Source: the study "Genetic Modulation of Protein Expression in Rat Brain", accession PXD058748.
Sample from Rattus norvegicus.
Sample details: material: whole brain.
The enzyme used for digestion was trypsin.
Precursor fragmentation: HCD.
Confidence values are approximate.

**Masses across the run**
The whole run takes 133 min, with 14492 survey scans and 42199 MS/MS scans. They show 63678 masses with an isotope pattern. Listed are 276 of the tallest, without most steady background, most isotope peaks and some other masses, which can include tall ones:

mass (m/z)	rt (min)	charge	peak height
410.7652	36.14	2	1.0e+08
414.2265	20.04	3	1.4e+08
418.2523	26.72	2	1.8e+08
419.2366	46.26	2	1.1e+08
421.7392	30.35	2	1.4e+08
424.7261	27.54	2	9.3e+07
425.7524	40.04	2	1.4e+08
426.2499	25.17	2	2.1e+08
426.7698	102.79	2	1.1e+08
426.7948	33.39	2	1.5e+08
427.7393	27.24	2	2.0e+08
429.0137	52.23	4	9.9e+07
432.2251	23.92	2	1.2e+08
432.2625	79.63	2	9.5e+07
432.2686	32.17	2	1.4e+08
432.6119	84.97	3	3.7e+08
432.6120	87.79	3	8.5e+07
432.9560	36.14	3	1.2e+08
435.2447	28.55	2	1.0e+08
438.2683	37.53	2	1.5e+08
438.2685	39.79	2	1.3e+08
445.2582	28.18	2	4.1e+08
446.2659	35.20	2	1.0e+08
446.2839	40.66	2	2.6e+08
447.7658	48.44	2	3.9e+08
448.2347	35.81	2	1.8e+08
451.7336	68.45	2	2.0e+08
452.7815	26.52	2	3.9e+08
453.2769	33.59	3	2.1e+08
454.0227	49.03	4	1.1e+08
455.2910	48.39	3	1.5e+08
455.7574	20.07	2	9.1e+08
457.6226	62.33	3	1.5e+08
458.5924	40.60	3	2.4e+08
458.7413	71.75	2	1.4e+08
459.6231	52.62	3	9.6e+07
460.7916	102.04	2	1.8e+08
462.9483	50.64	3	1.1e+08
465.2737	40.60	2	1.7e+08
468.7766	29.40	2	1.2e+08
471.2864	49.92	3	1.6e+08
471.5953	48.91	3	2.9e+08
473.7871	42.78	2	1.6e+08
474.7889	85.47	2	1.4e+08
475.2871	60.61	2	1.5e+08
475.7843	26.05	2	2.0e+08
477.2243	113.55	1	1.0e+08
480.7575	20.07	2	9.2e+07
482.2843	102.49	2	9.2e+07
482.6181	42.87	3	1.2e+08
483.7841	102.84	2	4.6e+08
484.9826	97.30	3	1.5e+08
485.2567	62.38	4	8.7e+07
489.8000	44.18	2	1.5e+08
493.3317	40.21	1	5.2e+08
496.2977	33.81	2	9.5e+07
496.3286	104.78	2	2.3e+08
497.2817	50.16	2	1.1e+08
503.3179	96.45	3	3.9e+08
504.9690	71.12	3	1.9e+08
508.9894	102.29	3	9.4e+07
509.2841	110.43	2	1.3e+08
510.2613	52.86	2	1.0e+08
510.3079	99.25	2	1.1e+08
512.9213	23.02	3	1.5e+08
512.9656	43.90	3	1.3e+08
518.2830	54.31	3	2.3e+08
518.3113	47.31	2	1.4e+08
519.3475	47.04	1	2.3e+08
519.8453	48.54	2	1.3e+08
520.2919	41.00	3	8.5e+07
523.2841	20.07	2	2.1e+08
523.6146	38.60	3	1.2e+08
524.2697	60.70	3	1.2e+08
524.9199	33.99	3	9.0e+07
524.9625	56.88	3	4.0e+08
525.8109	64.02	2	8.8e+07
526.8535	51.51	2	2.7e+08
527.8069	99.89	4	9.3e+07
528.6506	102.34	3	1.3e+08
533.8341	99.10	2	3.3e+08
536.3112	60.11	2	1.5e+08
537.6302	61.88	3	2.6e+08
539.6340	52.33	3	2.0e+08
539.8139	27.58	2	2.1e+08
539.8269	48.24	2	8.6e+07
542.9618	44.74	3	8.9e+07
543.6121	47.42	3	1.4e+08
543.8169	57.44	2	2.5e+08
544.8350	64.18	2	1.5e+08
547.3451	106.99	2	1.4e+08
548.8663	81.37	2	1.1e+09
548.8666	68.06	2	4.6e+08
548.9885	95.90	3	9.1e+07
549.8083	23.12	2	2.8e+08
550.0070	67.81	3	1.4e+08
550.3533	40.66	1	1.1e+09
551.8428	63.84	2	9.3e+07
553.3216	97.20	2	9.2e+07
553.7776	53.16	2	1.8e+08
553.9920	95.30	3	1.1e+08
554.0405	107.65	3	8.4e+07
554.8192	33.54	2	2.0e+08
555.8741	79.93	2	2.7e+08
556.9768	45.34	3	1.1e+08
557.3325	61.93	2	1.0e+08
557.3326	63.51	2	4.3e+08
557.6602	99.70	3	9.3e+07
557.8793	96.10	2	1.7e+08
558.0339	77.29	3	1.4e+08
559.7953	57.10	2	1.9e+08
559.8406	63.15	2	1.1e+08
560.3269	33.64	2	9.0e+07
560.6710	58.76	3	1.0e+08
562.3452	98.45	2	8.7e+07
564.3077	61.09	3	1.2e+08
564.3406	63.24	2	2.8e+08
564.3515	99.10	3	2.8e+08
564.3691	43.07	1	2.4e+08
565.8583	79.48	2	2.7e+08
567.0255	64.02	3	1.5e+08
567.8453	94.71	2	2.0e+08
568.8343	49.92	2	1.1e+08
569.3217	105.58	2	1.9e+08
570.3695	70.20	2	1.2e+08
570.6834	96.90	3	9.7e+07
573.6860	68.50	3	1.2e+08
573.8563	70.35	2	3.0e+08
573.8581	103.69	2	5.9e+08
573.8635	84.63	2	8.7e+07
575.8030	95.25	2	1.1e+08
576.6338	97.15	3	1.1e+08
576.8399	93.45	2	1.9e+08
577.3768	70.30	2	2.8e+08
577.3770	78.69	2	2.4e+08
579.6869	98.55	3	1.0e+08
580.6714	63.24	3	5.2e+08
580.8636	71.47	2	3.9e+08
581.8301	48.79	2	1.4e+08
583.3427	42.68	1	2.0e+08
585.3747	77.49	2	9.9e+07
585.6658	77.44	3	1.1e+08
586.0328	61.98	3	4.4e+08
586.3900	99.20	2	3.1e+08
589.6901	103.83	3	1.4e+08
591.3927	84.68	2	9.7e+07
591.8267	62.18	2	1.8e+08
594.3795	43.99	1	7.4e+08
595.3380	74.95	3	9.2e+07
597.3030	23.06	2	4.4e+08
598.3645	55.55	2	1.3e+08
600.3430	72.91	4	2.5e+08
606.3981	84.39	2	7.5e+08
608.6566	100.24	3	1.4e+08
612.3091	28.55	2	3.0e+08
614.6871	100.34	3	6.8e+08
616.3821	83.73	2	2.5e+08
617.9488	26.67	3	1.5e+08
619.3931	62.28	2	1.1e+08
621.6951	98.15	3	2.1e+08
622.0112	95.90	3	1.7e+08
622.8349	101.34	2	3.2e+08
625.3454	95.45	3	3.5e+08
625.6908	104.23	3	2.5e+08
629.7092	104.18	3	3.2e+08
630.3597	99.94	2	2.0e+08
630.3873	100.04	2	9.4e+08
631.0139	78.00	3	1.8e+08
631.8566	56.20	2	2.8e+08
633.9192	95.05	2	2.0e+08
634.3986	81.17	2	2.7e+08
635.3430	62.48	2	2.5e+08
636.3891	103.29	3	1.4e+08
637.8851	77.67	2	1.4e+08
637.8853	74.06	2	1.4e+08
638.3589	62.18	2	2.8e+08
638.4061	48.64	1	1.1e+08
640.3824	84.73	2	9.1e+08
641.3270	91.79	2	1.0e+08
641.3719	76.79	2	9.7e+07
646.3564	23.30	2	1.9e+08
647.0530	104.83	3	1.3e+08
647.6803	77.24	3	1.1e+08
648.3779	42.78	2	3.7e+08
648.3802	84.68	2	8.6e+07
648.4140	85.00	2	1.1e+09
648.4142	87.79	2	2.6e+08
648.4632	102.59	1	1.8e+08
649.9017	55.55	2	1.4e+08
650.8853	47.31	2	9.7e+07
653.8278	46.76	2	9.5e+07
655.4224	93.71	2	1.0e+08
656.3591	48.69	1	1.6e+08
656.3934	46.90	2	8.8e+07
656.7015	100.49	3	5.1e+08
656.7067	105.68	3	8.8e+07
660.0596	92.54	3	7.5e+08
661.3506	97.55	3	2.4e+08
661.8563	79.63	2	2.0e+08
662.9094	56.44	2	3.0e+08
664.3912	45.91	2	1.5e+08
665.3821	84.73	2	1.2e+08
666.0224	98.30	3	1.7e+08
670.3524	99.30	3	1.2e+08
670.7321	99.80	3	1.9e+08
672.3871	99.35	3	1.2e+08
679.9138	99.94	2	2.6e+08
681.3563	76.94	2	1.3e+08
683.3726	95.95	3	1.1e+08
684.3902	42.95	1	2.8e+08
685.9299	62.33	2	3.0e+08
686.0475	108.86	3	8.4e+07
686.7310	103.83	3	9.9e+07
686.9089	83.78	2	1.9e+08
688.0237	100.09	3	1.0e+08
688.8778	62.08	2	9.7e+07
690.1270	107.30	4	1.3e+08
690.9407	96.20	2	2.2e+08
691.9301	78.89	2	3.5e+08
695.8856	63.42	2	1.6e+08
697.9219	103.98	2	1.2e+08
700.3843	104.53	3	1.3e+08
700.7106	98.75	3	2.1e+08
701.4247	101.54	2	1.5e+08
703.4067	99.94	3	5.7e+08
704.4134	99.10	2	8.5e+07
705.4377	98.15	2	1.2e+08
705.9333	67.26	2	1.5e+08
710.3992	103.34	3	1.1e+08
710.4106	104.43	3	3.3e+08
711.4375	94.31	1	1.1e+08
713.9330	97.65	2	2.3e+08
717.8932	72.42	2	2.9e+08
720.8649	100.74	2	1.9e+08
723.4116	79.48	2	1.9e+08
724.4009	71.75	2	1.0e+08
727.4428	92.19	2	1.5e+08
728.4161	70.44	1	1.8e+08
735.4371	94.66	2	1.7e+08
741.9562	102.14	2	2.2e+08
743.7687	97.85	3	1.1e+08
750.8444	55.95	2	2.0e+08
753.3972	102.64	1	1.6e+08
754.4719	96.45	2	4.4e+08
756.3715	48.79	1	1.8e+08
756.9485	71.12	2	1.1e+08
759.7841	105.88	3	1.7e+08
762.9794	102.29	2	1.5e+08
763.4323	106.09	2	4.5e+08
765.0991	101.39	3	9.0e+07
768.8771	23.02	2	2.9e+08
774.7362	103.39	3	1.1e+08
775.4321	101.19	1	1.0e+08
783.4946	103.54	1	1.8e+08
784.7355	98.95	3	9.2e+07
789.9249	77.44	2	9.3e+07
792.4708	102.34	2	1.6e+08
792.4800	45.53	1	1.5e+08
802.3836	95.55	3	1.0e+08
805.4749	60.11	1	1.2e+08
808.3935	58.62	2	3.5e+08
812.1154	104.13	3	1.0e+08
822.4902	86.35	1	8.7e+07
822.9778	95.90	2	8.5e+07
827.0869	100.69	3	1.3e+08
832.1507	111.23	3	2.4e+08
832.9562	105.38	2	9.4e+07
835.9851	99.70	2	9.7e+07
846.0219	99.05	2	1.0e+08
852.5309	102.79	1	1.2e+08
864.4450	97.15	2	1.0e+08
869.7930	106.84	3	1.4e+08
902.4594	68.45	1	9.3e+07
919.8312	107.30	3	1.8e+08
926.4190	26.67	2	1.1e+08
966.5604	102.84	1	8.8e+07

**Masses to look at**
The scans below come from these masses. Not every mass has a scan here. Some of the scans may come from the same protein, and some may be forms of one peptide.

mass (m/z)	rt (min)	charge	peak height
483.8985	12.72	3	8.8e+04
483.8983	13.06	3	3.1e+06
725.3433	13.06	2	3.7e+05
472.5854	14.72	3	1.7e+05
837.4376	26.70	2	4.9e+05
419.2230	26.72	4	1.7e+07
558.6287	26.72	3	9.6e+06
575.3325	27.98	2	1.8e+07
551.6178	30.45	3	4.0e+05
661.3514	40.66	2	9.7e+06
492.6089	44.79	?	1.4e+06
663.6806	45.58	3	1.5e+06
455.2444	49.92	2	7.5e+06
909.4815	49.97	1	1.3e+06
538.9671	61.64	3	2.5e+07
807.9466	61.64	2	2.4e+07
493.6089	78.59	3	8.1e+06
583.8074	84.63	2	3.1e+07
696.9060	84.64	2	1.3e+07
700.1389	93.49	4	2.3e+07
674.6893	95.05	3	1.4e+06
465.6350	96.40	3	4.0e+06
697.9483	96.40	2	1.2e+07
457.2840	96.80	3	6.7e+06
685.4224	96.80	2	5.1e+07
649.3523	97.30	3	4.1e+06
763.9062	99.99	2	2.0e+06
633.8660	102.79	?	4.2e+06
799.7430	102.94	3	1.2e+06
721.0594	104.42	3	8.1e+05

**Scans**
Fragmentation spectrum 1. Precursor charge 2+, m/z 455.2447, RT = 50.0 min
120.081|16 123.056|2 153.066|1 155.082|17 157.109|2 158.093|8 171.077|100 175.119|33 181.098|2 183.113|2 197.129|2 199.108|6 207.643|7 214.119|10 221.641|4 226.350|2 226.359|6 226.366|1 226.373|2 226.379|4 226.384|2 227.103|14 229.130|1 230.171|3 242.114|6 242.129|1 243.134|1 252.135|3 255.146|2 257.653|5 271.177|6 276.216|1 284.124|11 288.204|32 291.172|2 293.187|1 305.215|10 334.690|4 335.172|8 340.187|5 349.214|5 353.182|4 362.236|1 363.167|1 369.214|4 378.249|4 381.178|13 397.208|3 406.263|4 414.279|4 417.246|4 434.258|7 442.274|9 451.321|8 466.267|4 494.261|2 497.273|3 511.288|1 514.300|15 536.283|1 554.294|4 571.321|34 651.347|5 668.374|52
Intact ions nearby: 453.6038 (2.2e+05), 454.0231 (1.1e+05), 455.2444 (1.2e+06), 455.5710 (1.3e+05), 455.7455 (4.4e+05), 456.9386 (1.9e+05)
Putative IDs:
1. [Acetyl]-AGAPGPEIR (very high)
Fragment matches:
y1: 175.119
y2: 288.204
y3: 417.246
y4: 514.300
y4++: 257.653
y5: 571.321
y6: 668.374
y6++: 334.690
b2: 171.077
b3: 242.114
y1-H2O: 157.109
y1-NH3: 158.093
y2-NH3: 271.177
y4-NH3: 497.273
y5-NH3: 554.294
y6-NH3: 651.347
b2-H2O: 153.066
a3: 214.119
internal PG: 155.082
internal PE-CO: 199.108
internal PE: 227.103
internal EI: 243.134
internal PGP: 252.135
internal GPE: 284.124
internal PEI: 340.187
internal PGPE: 381.178
internal GPEI: 397.208
internal PGPEI: 494.261

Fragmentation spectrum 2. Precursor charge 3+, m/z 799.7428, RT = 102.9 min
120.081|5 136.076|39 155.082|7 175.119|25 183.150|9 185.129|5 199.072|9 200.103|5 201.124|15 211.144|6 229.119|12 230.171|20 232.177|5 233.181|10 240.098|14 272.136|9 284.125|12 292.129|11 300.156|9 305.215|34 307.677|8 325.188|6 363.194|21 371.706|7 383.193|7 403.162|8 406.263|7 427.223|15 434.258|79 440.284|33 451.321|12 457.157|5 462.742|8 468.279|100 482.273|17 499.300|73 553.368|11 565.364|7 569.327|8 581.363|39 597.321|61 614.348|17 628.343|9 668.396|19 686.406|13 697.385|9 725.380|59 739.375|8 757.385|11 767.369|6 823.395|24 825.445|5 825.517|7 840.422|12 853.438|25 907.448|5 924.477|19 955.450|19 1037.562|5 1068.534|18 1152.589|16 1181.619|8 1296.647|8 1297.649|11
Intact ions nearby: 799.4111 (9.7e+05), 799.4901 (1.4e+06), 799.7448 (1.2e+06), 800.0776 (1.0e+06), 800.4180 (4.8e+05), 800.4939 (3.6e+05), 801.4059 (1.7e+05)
Putative IDs:
1. [TMTpro]-EYQQALDILDM[Oxidation]EEPINR (high)
Fragment matches:
y1: 175.119
y4: 499.300
y5: 628.343
y6: 757.385
b1: 434.258
b2: 597.321
b3: 725.380
b4: 853.438
b5: 924.477
b6: 1037.562
b7: 1152.589
y2-NH3: 272.136
y4-NH3: 482.273
y6-H2O: 739.375
y7-CH4SO: 840.422
y8-CH4SO: 955.450
y9-CH4SO: 1068.534
y10-CH4SO: 1181.619
y11-CH4SO: 1296.647
b5-NH3: 907.448
a1: 406.263
a2: 569.327
a3: 697.385
a4: 825.445
internal PI-CO: 183.150
internal AL: 185.129
internal QA: 200.103
internal LD-CO: 201.124
internal PI: 211.144
internal LD: 229.119
internal YQ: 292.129
internal ALD: 300.156
internal PIN: 325.188
immonium Y: 136.076
intact tag: 305.215
y11-CH4SO M+1: 1297.649

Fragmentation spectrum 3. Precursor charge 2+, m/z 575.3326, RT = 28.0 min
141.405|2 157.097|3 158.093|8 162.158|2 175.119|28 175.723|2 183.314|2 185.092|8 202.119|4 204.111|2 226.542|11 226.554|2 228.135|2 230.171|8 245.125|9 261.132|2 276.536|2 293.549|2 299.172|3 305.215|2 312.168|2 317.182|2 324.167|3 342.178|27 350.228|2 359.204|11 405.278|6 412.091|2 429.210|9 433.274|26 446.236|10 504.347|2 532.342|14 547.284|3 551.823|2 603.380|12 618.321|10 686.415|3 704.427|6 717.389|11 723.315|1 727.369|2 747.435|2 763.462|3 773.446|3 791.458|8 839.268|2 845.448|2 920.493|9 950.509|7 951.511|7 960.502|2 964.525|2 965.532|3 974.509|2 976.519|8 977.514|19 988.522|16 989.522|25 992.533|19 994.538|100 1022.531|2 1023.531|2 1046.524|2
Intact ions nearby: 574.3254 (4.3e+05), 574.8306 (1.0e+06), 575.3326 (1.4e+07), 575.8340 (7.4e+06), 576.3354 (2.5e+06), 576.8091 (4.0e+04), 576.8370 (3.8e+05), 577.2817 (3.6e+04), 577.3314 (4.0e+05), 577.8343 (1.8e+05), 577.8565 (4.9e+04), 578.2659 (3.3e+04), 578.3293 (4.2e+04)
Putative IDs:
1. [TMTpro]-QVATSPSR (very high)
Fragment matches:
y1: 175.119
y3: 359.204
y4: 446.236
y5: 547.284
y6: 618.321
y7: 717.389
b1: 433.274
b2: 532.342
b3: 603.380
b4: 704.427
b5: 791.458
y1-NH3: 158.093
y2-NH3: 245.125
y3-NH3: 342.178
y4-NH3: 429.210
b4-H2O: 686.415
b5-H2O: 773.446
a1: 405.278
a2: 504.347
a5: 763.462
internal SP-CO: 157.097
internal SP: 185.092
intact tag: 305.215

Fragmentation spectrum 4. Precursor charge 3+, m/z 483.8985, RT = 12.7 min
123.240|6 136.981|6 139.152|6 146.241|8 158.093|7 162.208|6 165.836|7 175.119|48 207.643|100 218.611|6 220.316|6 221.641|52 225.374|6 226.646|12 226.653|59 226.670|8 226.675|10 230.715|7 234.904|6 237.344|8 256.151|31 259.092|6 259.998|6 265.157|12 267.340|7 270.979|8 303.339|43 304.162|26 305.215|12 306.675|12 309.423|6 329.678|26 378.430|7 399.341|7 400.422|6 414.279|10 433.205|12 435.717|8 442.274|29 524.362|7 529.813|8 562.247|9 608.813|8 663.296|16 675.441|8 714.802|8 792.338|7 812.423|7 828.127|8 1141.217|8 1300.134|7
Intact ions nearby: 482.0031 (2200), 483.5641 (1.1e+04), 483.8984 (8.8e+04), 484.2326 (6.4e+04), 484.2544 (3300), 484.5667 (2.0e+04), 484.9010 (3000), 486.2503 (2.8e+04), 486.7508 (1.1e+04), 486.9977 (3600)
Putative IDs:
1. [TMTpro]-HSEETEEER (very high)
Fragment matches:
y1: 175.119
y2: 304.162
y3: 433.205
y4: 562.247
y5: 663.296
y6: 792.338
b1: 442.274
b1++: 221.641
b2++: 265.157
b3++: 329.678
y1-NH3: 158.093
b2-H2O++: 256.151
b5-H2O++: 435.717
a1: 414.279
intact tag: 305.215

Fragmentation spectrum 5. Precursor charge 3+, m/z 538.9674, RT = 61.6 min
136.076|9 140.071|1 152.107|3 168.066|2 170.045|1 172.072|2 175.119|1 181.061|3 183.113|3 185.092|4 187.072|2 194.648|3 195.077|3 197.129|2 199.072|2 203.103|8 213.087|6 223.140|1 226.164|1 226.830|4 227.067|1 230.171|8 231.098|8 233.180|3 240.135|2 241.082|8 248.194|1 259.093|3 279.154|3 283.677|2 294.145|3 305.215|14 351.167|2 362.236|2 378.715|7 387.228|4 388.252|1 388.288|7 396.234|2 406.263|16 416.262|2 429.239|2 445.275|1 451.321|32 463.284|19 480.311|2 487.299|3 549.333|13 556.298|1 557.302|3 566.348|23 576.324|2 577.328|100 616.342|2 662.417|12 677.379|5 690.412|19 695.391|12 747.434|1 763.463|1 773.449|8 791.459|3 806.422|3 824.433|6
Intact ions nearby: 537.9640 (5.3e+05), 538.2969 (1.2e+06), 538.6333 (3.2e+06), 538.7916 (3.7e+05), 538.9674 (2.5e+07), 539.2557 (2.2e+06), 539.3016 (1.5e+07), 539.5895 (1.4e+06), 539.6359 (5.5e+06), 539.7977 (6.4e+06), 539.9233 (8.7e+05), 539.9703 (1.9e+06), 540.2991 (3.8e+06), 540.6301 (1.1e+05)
Putative IDs:
1. [TMTpro]-TGNLTEEDK[TMTpro] (very high)
Fragment matches:
y1: 451.321
y1++: 226.164
y2: 566.348
y2++: 283.677
y3: 695.391
y4: 824.433
b1: 406.263
b2: 463.284
b3: 577.328
b4: 690.412
b5: 791.459
y3-H2O: 677.379
y4-H2O: 806.422
b2-H2O: 445.275
b5-H2O: 773.449
a3: 549.333
a4: 662.417
a5: 763.463
internal GN: 172.072
internal TE-CO: 203.103
internal TE-H2O: 213.087
internal TE: 231.098
internal EE-H2O: 241.082
internal EE: 259.093
intact tag: 305.215

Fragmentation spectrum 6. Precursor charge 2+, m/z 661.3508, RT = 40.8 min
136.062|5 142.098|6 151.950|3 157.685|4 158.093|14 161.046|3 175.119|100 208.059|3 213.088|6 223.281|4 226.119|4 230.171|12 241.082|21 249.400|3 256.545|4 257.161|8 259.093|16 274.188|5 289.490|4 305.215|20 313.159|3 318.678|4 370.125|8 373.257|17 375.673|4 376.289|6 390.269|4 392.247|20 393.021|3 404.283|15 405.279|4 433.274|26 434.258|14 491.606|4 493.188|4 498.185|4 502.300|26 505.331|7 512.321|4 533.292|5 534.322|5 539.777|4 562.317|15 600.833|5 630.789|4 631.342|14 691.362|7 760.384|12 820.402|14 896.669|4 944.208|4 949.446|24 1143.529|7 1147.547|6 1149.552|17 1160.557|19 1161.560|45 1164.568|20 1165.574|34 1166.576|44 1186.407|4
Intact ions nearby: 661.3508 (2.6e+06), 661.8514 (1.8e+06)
Putative IDs:
1. [TMTpro]-QEEEEVVR (very high)
Fragment matches:
y1: 175.119
y2: 274.188
y3: 373.257
y4: 502.300
y5: 631.342
y6: 760.384
b1: 433.274
b2: 562.317
b3: 691.362
b4: 820.402
b5: 949.446
y1-NH3: 158.093
y2-NH3: 257.161
a1: 405.279
a2: 534.322
intact tag: 305.215

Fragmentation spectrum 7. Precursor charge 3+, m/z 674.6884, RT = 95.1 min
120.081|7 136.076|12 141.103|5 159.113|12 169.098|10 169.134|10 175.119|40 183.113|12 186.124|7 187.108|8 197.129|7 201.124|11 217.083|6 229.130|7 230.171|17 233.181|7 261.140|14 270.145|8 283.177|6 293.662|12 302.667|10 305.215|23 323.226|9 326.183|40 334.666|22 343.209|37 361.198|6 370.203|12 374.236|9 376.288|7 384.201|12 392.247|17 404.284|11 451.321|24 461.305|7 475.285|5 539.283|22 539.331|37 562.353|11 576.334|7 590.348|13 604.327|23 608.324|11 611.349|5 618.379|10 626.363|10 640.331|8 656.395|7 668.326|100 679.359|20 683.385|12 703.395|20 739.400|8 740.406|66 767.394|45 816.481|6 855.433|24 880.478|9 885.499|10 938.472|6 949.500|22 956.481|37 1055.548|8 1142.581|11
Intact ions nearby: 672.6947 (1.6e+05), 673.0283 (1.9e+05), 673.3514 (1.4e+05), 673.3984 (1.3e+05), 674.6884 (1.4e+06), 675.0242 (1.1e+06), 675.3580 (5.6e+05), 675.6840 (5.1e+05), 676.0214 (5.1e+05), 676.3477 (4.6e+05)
Putative IDs:
1. [TMTpro]-SM[Oxidation]EVLSVTDGGSPVPAR (very high)
Fragment matches:
y1: 175.119
y3: 343.209
y5: 539.331
y6: 626.363
y7: 683.385
y8: 740.406
y9: 855.433
y10: 956.481
y11: 1055.548
y12: 1142.581
b1: 392.247
b2: 539.283
b3: 668.326
b4: 767.394
b5: 880.478
y2-NH3: 229.130
y3-NH3: 326.183
y10-H2O: 938.472
b2-CH4SO: 475.285
b3-CH4SO: 604.327
b4-CH4SO: 703.395
b5-CH4SO: 816.481
b6-H2O: 949.500
a3: 640.331
a4: 739.400
internal PA-CO: 141.103
internal SV-CO: 159.113
internal PA: 169.098
internal PV-CO: 169.134
internal LS-H2O: 183.113
internal SV: 187.108
internal PV: 197.129
internal LS: 201.124
internal TD: 217.083
intact tag: 305.215

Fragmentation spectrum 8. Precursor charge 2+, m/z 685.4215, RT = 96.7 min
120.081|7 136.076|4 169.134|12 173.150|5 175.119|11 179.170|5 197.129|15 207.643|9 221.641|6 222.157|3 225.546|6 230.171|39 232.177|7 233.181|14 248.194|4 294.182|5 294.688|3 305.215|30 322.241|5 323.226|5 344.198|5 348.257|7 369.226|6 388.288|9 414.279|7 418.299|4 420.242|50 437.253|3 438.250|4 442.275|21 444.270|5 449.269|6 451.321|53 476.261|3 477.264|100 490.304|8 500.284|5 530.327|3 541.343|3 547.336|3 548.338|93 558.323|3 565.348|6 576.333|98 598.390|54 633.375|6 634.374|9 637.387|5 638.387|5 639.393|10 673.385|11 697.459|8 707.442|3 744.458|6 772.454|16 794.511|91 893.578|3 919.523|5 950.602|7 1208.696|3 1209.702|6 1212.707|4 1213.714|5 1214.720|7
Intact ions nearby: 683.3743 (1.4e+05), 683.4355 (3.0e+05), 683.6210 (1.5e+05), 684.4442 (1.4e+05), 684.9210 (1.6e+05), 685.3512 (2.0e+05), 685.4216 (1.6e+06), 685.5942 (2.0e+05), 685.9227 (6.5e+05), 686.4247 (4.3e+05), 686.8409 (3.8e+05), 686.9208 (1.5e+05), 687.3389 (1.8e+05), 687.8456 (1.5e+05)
Putative IDs:
1. [TMTpro]-DGVPVFK[TMTpro] (very high)
Fragment matches:
y1: 451.321
y2: 598.390
y3: 697.459
y4: 794.511
y5: 893.578
y6: 950.602
b1: 420.242
b2: 477.264
b3: 576.333
b4: 673.385
b5: 772.454
b6: 919.523
b3-H2O: 558.323
a2: 449.269
a3: 548.338
a5: 744.458
internal VP-CO: 169.134
internal VP: 197.129
internal PVF: 344.198
immonium F: 120.081
intact tag: 305.215

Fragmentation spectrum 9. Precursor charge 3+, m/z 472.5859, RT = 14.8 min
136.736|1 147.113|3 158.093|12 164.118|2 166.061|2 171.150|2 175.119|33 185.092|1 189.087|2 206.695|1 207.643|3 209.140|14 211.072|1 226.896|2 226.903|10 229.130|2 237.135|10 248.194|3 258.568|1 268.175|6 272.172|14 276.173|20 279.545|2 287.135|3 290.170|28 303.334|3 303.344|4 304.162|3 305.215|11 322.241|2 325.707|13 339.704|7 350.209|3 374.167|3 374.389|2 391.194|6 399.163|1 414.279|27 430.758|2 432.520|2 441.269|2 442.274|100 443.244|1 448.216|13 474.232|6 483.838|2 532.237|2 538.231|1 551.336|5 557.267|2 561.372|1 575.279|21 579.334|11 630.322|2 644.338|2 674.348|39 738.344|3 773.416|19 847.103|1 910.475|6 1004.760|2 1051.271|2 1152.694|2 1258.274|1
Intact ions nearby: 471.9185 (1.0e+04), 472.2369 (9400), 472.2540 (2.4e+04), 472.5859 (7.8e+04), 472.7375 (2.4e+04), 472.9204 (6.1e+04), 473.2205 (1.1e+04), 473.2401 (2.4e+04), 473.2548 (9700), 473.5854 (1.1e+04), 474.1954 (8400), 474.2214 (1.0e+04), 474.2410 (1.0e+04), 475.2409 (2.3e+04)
Putative IDs:
1. [TMTpro]-HHVVTM[Oxidation]SER (very high)
Fragment matches:
y1: 175.119
y2: 304.162
y3: 391.194
y4: 538.231
y6: 738.344
b1: 442.274
b2: 579.334
b2++: 290.170
b3++: 339.704
y1-NH3: 158.093
y2-NH3: 287.135
y3-NH3: 374.167
y4-CH4SO: 474.232
y5-CH4SO: 575.279
y6-CH4SO: 674.348
y7-CH4SO: 773.416
y8-CH4SO: 910.475
b5-H2O++: 430.758
a1: 414.279
a2: 551.336
internal HV-CO: 209.140
internal HV: 237.135
intact tag: 305.215

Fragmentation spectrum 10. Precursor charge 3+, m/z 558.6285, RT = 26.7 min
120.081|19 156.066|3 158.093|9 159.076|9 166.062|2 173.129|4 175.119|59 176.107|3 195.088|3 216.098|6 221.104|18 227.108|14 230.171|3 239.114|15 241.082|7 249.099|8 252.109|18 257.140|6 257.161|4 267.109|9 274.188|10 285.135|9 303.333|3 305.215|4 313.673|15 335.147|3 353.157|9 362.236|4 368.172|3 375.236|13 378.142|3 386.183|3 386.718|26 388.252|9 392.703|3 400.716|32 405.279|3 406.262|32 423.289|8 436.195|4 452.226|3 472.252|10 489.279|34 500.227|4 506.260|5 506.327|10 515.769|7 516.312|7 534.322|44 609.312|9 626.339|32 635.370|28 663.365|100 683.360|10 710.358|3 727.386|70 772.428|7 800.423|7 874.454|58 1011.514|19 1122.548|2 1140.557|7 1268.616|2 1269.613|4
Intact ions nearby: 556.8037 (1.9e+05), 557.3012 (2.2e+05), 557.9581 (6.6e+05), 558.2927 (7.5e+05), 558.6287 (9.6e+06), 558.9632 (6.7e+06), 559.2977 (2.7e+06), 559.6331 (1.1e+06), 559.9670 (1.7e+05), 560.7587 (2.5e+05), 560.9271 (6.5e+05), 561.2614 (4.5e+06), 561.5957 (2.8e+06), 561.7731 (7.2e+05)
Putative IDs:
1. [TMTpro]-TQEHFTHNTVR (very high)
Fragment matches:
y1: 175.119
y2: 274.188
y3: 375.236
y4: 489.279
y5: 626.339
y5++: 313.673
y6: 727.386
y7: 874.454
y8: 1011.514
y8++: 506.260
y9: 1140.557
y10: 1268.616
b1: 406.262
b2: 534.322
b3: 663.365
b4: 800.423
b4++: 400.716
y1-NH3: 158.093
y2-NH3: 257.161
y4-NH3: 472.252
y5-NH3: 609.312
y6-NH3: 710.358
y9-H2O: 1122.548
b2-H2O: 516.312
b6-H2O++: 515.769
a2: 506.327
a3: 635.370
a4: 772.428
internal NT: 216.098
internal TH-H2O: 221.104
internal TH: 239.114
internal EH-H2O: 249.099
internal HN: 252.109
internal HF-CO: 257.140
internal EH: 267.109
internal HF: 285.135
internal THN-H2O: 335.147
internal THN: 353.157
internal HFT-H2O: 368.172
internal HFT: 386.183
internal HNTV: 452.226
internal FTHN: 500.227
immonium F: 120.081
intact tag: 305.215
y10 M+1: 1269.613

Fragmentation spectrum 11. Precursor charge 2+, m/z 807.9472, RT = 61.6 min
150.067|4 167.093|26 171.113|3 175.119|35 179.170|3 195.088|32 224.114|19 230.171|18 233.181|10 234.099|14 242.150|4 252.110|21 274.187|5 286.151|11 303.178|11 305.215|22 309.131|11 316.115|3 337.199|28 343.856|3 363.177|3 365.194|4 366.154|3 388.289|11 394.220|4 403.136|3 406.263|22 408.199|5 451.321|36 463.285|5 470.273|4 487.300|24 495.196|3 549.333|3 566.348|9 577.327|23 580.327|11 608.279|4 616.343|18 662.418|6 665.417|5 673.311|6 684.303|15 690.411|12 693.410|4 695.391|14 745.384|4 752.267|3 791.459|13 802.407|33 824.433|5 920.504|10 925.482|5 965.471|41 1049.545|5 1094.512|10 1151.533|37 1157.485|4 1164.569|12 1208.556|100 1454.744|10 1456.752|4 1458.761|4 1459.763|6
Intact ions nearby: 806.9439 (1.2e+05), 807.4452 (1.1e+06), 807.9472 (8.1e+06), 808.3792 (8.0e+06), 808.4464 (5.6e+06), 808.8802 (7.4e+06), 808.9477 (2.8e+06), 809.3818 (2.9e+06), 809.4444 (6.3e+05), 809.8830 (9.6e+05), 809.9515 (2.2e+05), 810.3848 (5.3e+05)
The same neutral mass as scan 5, in a different charge state and at about the same time. Recurring here: scan 5's b2, b3, b4, b5, y1, y2, y3 and y4.
Putative IDs:
1. [TMTpro]-TGNLTEEDK[TMTpro] (very high)
Fragment matches:
y1: 451.321
y2: 566.348
y3: 695.391
y4: 824.433
y5: 925.482
b1: 406.263
b2: 463.285
b3: 577.327
b4: 690.411
b5: 791.459
b6: 920.504
b7: 1049.545
b8: 1164.569
a3: 549.333
a4: 662.418
intact tag: 305.215

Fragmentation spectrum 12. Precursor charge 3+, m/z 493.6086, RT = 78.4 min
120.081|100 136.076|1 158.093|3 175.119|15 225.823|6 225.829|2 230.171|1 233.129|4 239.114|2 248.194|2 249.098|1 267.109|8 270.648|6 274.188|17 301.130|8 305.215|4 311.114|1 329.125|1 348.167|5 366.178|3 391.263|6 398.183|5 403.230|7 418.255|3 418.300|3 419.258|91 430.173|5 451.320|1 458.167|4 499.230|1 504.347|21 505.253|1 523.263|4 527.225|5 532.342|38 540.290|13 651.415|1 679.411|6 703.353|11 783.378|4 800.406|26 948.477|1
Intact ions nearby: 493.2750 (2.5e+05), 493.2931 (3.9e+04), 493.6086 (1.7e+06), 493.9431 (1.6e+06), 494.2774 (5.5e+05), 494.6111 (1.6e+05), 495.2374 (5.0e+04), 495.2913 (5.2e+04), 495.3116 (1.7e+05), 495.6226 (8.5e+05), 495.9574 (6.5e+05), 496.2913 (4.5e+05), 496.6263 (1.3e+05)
Putative IDs:
1. [TMTpro]-NIFPYHEVR (very high)
Fragment matches:
y1: 175.119
y2: 274.188
y3: 403.230
y4: 540.290
y4++: 270.648
y5: 703.353
y6: 800.406
b1: 419.258
b2: 532.342
b3: 679.411
y1-NH3: 158.093
y4-NH3: 523.263
y6-NH3: 783.378
a1: 391.263
a2: 504.347
a3: 651.415
internal HE-CO: 239.114
internal HE-H2O: 249.098
internal HE: 267.109
internal YH: 301.130
internal HEV-H2O: 348.167
internal HEV: 366.178
internal PYH: 398.183
internal YHE: 430.173
internal PYHE: 527.225
immonium F: 120.081
immonium Y: 136.076
intact tag: 305.215

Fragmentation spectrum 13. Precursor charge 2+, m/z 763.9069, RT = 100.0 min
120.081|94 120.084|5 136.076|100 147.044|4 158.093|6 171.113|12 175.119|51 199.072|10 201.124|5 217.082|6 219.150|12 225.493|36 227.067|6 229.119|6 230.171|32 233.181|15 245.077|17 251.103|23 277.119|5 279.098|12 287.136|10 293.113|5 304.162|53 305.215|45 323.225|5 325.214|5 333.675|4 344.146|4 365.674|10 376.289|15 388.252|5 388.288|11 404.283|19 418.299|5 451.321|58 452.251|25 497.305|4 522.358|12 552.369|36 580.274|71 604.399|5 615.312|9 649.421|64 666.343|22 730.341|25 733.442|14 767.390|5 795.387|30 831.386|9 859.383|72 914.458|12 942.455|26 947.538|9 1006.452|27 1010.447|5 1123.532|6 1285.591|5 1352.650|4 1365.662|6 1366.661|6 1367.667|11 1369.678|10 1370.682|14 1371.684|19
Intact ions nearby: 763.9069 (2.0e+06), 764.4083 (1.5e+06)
Putative IDs:
1. [TMTpro]-VLSEVDFEER (very high)
Fragment matches:
y1: 175.119
y2: 304.162
y4: 580.274
y8: 1010.447
y9: 1123.532
b1: 404.283
b3: 604.399
b4: 733.442
b6: 947.538
y1-NH3: 158.093
y2-NH3: 287.136
a1: 376.289
internal EVD: 344.146
immonium F: 120.081
intact tag: 305.215

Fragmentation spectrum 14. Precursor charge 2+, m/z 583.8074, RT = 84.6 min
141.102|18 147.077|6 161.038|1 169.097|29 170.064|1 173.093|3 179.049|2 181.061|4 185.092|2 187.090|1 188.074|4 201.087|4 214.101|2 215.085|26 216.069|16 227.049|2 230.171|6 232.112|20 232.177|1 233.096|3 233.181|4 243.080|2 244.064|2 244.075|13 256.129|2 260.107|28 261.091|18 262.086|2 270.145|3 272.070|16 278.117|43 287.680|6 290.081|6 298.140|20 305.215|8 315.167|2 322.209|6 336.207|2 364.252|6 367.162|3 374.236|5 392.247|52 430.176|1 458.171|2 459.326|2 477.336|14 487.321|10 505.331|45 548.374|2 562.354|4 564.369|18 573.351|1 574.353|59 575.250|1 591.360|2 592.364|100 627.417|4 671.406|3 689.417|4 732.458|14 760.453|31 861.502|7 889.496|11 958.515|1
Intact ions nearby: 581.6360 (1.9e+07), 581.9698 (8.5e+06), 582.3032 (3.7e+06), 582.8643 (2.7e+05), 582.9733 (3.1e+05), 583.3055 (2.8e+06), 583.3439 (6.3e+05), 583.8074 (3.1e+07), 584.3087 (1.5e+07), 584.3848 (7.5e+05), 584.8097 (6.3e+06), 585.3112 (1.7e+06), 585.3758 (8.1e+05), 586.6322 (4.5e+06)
Putative IDs:
1. [TMTpro]-SLSPAEC[Carbamidomethyl]V (very high)
Fragment matches:
y2: 278.117
y5: 575.250
b1: 392.247
b2: 505.331
b3: 592.364
b4: 689.417
b5: 760.453
b6: 889.496
y2-H2O: 260.107
b2-H2O: 487.321
b3-H2O: 574.353
b4-H2O: 671.406
a1: 364.252
a2: 477.336
a3: 564.369
a5: 732.458
a6: 861.502
internal PA-CO: 141.102
internal PA: 169.097
internal AE-CO: 173.093
internal SP: 185.092
internal AE: 201.087
internal SPA: 256.129
internal EC[Carbamidomethyl]-CO: 262.086
internal EC[Carbamidomethyl]-H2O: 272.070
internal EC[Carbamidomethyl]: 290.081
internal PAE: 298.140
internal PAEC[Carbamidomethyl]: 458.171
intact tag: 305.215

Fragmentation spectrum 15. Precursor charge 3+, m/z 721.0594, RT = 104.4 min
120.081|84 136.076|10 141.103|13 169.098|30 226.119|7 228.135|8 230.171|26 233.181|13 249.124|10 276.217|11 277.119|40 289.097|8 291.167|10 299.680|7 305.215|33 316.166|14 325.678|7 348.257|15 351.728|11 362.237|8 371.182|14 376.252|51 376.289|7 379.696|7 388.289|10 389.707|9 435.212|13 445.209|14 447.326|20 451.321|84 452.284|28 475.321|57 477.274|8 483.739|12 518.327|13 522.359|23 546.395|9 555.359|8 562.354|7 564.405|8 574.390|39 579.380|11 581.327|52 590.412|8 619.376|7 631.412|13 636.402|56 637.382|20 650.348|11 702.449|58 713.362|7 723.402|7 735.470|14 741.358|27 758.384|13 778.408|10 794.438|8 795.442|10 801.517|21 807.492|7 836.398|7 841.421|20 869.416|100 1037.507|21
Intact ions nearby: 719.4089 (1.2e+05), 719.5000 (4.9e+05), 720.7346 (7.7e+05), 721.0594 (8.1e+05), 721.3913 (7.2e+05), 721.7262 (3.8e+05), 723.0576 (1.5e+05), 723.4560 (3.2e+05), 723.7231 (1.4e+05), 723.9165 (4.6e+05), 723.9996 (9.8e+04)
Putative IDs:
1. [TMTpro]-FEC[Carbamidomethyl]QPAFELVGQK[TMTpro] (very high)
Fragment matches:
y1: 451.321
y2: 579.380
y3: 636.402
y4: 735.470
b1: 452.284
b2: 581.327
b3: 741.358
b4: 869.416
b6: 1037.507
y2-NH3: 562.354
y3-NH3: 619.376
a3: 713.362
a4: 841.421
internal PAF: 316.166
internal PAFE: 445.209
immonium F: 120.081
intact tag: 305.215

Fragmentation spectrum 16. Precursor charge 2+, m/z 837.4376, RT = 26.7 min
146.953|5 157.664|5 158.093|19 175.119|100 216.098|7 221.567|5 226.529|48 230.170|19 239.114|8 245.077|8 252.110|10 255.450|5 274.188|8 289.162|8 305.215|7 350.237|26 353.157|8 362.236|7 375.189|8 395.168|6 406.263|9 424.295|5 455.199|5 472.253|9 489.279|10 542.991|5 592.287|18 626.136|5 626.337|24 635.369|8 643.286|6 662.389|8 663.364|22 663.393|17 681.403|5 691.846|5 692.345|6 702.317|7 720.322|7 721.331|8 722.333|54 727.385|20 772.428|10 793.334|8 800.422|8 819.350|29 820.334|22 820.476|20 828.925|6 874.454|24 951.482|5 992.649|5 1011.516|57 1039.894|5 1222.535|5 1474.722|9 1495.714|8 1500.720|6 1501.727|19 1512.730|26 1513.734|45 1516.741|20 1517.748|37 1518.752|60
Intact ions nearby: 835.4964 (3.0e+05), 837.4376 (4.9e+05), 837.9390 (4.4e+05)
Same neutral mass as scan 10, at another charge and at about the same time. Shared peaks include scan 10's b4, y1, y2, y4, y5, y6, y7 and y8.
Putative IDs:
1. [TMTpro]-TQEHFTHNTVR (very high)
Fragment matches:
y1: 175.119
y2: 274.188
y4: 489.279
y5: 626.337
y6: 727.385
y7: 874.454
y8: 1011.516
b1: 406.263
b3: 663.364
b4: 800.422
y1-NH3: 158.093
y4-NH3: 472.253
b9-H2O++: 691.846
a3: 635.369
a4: 772.428
p-NH3++: 828.925
internal THN: 353.157
internal QEH: 395.168
intact tag: 305.215
b9-H2O++ M+1: 692.345

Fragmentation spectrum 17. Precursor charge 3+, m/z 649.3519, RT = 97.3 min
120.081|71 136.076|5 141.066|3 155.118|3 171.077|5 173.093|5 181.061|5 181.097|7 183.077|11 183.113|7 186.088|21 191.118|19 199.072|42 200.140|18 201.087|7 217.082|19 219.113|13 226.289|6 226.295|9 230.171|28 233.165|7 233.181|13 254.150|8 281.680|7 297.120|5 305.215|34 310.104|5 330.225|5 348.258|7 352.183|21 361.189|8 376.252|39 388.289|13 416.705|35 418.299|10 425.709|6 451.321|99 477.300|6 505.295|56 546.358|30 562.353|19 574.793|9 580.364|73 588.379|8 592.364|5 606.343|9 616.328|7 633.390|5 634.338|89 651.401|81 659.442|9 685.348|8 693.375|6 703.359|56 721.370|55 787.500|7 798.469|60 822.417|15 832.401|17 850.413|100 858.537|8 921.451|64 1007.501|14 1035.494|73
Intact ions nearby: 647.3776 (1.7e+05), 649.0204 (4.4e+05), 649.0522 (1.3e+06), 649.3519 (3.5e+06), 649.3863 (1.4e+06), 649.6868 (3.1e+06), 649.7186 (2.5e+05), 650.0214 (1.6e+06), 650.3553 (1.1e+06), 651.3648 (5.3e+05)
Putative IDs:
1. [TMTpro]-AEESEANIFAEK[TMTpro] (very high)
Fragment matches:
y1: 451.321
y2: 580.364
y3: 651.401
y4: 798.469
b1: 376.252
b2: 505.295
b3: 634.338
b4: 721.370
b5: 850.413
b6: 921.451
b7: 1035.494
y2-H2O: 562.353
y2-H2O++: 281.680
y3-H2O: 633.390
b3-H2O: 616.328
b4-H2O: 703.359
b5-H2O: 832.401
a1: 348.258
a2: 477.300
a3: 606.343
a4: 693.375
a5: 822.417
a7: 1007.501
internal EA-CO: 173.093
internal EA-H2O: 183.077
internal AN: 186.088
internal FA-CO: 191.118
internal ES-H2O: 199.072
internal EA: 201.087
internal ES: 217.082
internal FA: 219.113
immonium F: 120.081
intact tag: 305.215

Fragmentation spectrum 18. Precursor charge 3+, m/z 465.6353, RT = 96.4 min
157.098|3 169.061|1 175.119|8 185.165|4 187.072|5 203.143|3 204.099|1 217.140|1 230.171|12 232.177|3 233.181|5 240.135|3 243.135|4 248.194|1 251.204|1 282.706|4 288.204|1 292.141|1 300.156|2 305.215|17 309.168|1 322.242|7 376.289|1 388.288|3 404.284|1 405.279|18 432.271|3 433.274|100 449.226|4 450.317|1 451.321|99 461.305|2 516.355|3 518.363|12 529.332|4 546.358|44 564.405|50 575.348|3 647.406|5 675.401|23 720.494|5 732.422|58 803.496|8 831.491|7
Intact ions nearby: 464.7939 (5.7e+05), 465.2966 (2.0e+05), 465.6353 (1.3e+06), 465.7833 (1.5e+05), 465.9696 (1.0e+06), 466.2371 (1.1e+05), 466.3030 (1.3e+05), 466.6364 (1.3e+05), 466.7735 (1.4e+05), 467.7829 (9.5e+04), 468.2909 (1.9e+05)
Putative IDs:
1. [TMTpro]-QLEGVLK[TMTpro] (very high)
Fragment matches:
y1: 451.321
y2: 564.405
y2++: 282.706
y4: 720.494
b1: 433.274
b2: 546.358
b3: 675.401
b4: 732.422
b5: 831.491
b2-NH3: 529.332
a1: 405.279
a2: 518.363
a3: 647.406
a5: 803.496
internal GV: 157.098
internal EG-H2O: 169.061
internal EG: 187.072
internal LE: 243.135
internal LEG: 300.156
intact tag: 305.215

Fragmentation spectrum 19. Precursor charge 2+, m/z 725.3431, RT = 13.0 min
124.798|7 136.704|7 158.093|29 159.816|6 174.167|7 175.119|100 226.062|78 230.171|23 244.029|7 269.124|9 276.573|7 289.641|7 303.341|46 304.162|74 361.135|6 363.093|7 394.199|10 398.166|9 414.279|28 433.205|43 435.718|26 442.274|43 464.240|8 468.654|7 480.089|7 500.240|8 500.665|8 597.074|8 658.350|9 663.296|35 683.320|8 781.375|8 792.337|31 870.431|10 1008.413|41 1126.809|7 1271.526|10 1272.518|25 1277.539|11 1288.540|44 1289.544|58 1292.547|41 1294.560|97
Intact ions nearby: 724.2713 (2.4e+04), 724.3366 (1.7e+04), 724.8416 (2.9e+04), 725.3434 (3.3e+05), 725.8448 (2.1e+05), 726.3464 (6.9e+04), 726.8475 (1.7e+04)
The same neutral mass as scan 4, at another charge and at about the same time. Recurring here: scan 4's b1, y1, y2, y3, y5 and y6.
Putative IDs:
1. [TMTpro]-HSEETEEER (very high)
Fragment matches:
y1: 175.119
y2: 304.162
y3: 433.205
y5: 663.296
y6: 792.337
y8: 1008.413
b1: 442.274
b3: 658.350
b4++: 394.199
y1-NH3: 158.093
b5-H2O: 870.431
b5-H2O++: 435.718
b6-H2O++: 500.240
a1: 414.279

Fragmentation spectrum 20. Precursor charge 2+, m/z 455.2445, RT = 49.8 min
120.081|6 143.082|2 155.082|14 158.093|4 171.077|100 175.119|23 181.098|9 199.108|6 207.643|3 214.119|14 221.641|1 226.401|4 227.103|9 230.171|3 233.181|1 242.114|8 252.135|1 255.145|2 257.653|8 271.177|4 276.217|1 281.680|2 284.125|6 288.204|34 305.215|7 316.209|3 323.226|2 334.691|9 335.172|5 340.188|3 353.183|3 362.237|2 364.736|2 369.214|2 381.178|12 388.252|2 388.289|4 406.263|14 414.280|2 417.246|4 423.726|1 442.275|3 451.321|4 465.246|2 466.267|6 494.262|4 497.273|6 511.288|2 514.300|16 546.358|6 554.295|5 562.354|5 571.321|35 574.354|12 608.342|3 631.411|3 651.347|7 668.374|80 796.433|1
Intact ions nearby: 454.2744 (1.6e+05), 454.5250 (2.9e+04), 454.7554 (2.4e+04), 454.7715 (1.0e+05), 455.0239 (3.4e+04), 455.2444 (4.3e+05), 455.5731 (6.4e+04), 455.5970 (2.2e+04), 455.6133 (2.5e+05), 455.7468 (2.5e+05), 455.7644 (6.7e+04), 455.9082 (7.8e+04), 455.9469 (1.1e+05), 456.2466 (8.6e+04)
The same precursor as scan 1 and at about the same time. The peaks in common include scan 1's y1, y2, y3, y4, y4++, y5, y6 and y6++.
Putative IDs:
1. [Acetyl]-AGAPGPEIR (very high)
Fragment matches:
y1: 175.119
y2: 288.204
y3: 417.246
y4: 514.300
y4++: 257.653
y5: 571.321
y6: 668.374
y6++: 334.691
y8: 796.433
b2: 171.077
b3: 242.114
y1-NH3: 158.093
y2-NH3: 271.177
y4-NH3: 497.273
y5-NH3: 554.295
y6-NH3: 651.347
a2: 143.082
a3: 214.119
internal PG: 155.082
internal PE-CO: 199.108
internal PE: 227.103
internal PGP: 252.135
internal GPE: 284.125
internal PEI: 340.188
internal PGPE: 381.178
internal PGPEI: 494.262

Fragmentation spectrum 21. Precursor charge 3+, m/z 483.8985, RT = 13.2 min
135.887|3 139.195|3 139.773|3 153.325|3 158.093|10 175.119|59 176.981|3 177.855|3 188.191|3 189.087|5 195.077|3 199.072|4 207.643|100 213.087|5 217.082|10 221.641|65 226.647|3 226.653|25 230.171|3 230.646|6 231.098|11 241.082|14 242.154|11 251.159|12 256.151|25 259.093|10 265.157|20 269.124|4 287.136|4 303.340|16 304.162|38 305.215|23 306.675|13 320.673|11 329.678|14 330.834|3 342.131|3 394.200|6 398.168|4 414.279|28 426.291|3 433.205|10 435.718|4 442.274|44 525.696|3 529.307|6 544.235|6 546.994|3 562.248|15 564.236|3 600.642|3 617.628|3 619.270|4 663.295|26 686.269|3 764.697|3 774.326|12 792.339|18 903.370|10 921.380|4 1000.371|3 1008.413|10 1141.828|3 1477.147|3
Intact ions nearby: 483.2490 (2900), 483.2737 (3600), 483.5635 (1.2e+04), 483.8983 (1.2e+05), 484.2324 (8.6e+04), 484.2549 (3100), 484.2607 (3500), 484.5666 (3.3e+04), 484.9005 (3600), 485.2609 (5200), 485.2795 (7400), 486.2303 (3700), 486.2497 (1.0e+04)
Same precursor as scan 4 and at about the same time. Shared peaks include scan 4's b2++, b3++, y1, y2, y3, y4, y5 and y6.
Putative IDs:
1. [TMTpro]-HSEETEEER (very high)
Fragment matches:
y1: 175.119
y2: 304.162
y3: 433.205
y4: 562.248
y5: 663.295
y6: 792.339
y7: 921.380
y8: 1008.413
b1: 442.274
b1++: 221.641
b2: 529.307
b2++: 265.157
b3++: 329.678
b4++: 394.200
y1-NH3: 158.093
y2-NH3: 287.136
y4-H2O: 544.235
y6-H2O: 774.326
y7-H2O: 903.370
b2-H2O++: 256.151
b3-H2O++: 320.673
b5-H2O++: 435.718
a1: 414.279
internal SE-CO: 189.087
internal SE-H2O: 199.072
internal ET-H2O: 213.087
internal SE: 217.082
internal ET: 231.098
internal EE-H2O: 241.082
internal EE: 259.093
intact tag: 305.215

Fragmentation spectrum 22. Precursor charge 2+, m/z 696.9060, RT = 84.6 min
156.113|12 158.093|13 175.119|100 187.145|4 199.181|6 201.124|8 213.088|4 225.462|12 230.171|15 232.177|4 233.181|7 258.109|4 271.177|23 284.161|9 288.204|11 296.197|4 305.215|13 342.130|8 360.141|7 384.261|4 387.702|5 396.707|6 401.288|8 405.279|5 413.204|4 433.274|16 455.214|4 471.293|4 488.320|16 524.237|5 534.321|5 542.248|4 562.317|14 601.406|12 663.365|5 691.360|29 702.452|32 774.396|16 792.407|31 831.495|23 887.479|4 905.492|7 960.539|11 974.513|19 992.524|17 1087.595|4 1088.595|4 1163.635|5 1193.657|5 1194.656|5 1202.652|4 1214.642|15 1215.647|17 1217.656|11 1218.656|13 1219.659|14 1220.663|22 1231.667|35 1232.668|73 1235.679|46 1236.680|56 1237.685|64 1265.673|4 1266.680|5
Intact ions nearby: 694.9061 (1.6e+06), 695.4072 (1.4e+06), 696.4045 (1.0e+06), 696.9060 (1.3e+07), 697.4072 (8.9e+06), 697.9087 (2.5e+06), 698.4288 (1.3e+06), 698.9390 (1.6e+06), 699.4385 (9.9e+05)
Putative IDs:
1. [TMTpro]-QEETISIIR (very high)
Fragment matches:
y1: 175.119
y2: 288.204
y3: 401.288
y4: 488.320
y5: 601.406
y6: 702.452
y7: 831.495
y8: 960.539
b1: 433.274
b2: 562.317
b3: 691.360
b4: 792.407
b5: 905.492
b6: 992.524
y1-NH3: 158.093
y2-NH3: 271.177
y3-NH3: 384.261
y4-NH3: 471.293
b4-H2O: 774.396
b5-H2O: 887.479
b6-H2O: 974.513
b7-H2O: 1087.595
a1: 405.279
a2: 534.321
a3: 663.365
internal IS: 201.124
internal EET-H2O: 342.130
internal EET: 360.141
intact tag: 305.215
b7-H2O M+1: 1088.595

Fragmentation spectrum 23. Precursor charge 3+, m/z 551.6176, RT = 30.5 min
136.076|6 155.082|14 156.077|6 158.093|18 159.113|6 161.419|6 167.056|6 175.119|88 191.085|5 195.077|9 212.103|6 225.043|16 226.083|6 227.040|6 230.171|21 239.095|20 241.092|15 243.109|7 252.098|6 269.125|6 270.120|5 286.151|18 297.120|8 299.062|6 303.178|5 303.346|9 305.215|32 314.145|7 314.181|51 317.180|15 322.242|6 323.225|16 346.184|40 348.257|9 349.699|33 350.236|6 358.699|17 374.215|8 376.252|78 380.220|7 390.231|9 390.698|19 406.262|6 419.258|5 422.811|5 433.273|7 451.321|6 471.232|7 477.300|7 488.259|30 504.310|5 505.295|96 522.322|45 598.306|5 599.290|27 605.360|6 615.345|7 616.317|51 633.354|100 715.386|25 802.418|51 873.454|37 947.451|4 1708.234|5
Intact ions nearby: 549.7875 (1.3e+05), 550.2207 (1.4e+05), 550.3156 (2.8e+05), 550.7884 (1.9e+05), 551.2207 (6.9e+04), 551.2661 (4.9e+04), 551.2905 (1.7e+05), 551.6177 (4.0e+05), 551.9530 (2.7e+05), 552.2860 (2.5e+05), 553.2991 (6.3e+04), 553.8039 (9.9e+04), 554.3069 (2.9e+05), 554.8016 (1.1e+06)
Putative IDs:
1. [TMTpro]-AEQM[Oxidation]ASVQNAQR (very high)
Fragment matches:
y1: 175.119
y2: 303.178
y3: 374.215
y4: 488.259
y5: 616.317
y6: 715.386
y7: 802.418
y8: 873.454
b1: 376.252
b2: 505.295
b3: 633.354
y1-NH3: 158.093
y2-NH3: 286.151
y4-NH3: 471.232
y5-NH3: 599.290
b3-H2O: 615.345
a1: 348.257
a2: 477.300
a3: 605.360
internal QN: 243.109
internal QNA: 314.145
intact tag: 305.215

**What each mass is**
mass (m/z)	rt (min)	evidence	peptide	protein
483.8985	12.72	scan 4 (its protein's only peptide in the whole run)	[TMTpro]-HSEETEEER	Chgb (rests on one peptide)
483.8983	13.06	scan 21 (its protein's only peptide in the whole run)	[TMTpro]-HSEETEEER	Chgb (rests on one peptide)
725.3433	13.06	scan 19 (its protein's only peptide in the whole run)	[TMTpro]-HSEETEEER	Chgb (rests on one peptide)
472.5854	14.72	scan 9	[TMTpro]-HHVVTM[Oxidation]SER	Dst
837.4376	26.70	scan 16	[TMTpro]-TQEHFTHNTVR	Ppp3ca
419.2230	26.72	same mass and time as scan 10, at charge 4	[TMTpro]-TQEHFTHNTVR	Ppp3ca
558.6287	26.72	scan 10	[TMTpro]-TQEHFTHNTVR	Ppp3ca
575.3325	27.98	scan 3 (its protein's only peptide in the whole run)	[TMTpro]-QVATSPSR	Igsf8 (rests on one peptide)
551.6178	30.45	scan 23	[TMTpro]-AEQM[Oxidation]ASVQNAQR	Tjp2
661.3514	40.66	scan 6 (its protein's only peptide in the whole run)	[TMTpro]-QEEEEVVR	Ythdf1 (rests on one peptide)
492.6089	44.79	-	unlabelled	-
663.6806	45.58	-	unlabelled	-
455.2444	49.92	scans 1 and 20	[Acetyl]-AGAPGPEIR	Kifbp
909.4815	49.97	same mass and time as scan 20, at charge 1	[Acetyl]-AGAPGPEIR	Kifbp
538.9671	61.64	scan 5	[TMTpro]-TGNLTEEDK[TMTpro]	Pls3
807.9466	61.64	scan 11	[TMTpro]-TGNLTEEDK[TMTpro]	Pls3
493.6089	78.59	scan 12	[TMTpro]-NIFPYHEVR	Agl
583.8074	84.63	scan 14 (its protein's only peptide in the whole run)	[TMTpro]-SLSPAEC[Carbamidomethyl]V	Ig lambda-2 chain C region (P20767) (rests on one peptide)
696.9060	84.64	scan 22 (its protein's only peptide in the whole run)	[TMTpro]-QEETISIIR	Tmem94 (rests on one peptide)
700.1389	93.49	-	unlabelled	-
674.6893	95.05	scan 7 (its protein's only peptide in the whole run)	[TMTpro]-SM[Oxidation]EVLSVTDGGSPVPAR	Brsk2 (rests on one peptide)
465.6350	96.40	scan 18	[TMTpro]-QLEGVLK[TMTpro]	Dst
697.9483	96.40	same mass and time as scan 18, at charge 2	[TMTpro]-QLEGVLK[TMTpro]	Dst
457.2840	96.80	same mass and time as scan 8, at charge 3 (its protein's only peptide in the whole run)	[TMTpro]-DGVPVFK[TMTpro]	Aldh1l1 (rests on one peptide)
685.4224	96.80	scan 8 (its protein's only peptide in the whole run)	[TMTpro]-DGVPVFK[TMTpro]	Aldh1l1 (rests on one peptide)
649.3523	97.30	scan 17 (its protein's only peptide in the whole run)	[TMTpro]-AEESEANIFAEK[TMTpro]	Zfp638 (rests on one peptide)
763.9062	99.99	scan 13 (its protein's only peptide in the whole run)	[TMTpro]-VLSEVDFEER	Cic (rests on one peptide)
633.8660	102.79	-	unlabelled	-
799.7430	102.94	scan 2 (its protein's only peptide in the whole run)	[TMTpro]-EYQQALDILDM[Oxidation]EEPINR	Cdc16 (rests on one peptide)
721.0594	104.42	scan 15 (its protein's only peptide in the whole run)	[TMTpro]-FEC[Carbamidomethyl]QPAFELVGQK[TMTpro]	Csmd2 (rests on one peptide)

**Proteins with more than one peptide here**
- Scans 9 and 18: 2 peptides of Dystonin (Dst, A0A8I5ZQD4). These scans cover residues 467-475 and 4912-4918 of its 7701 residues.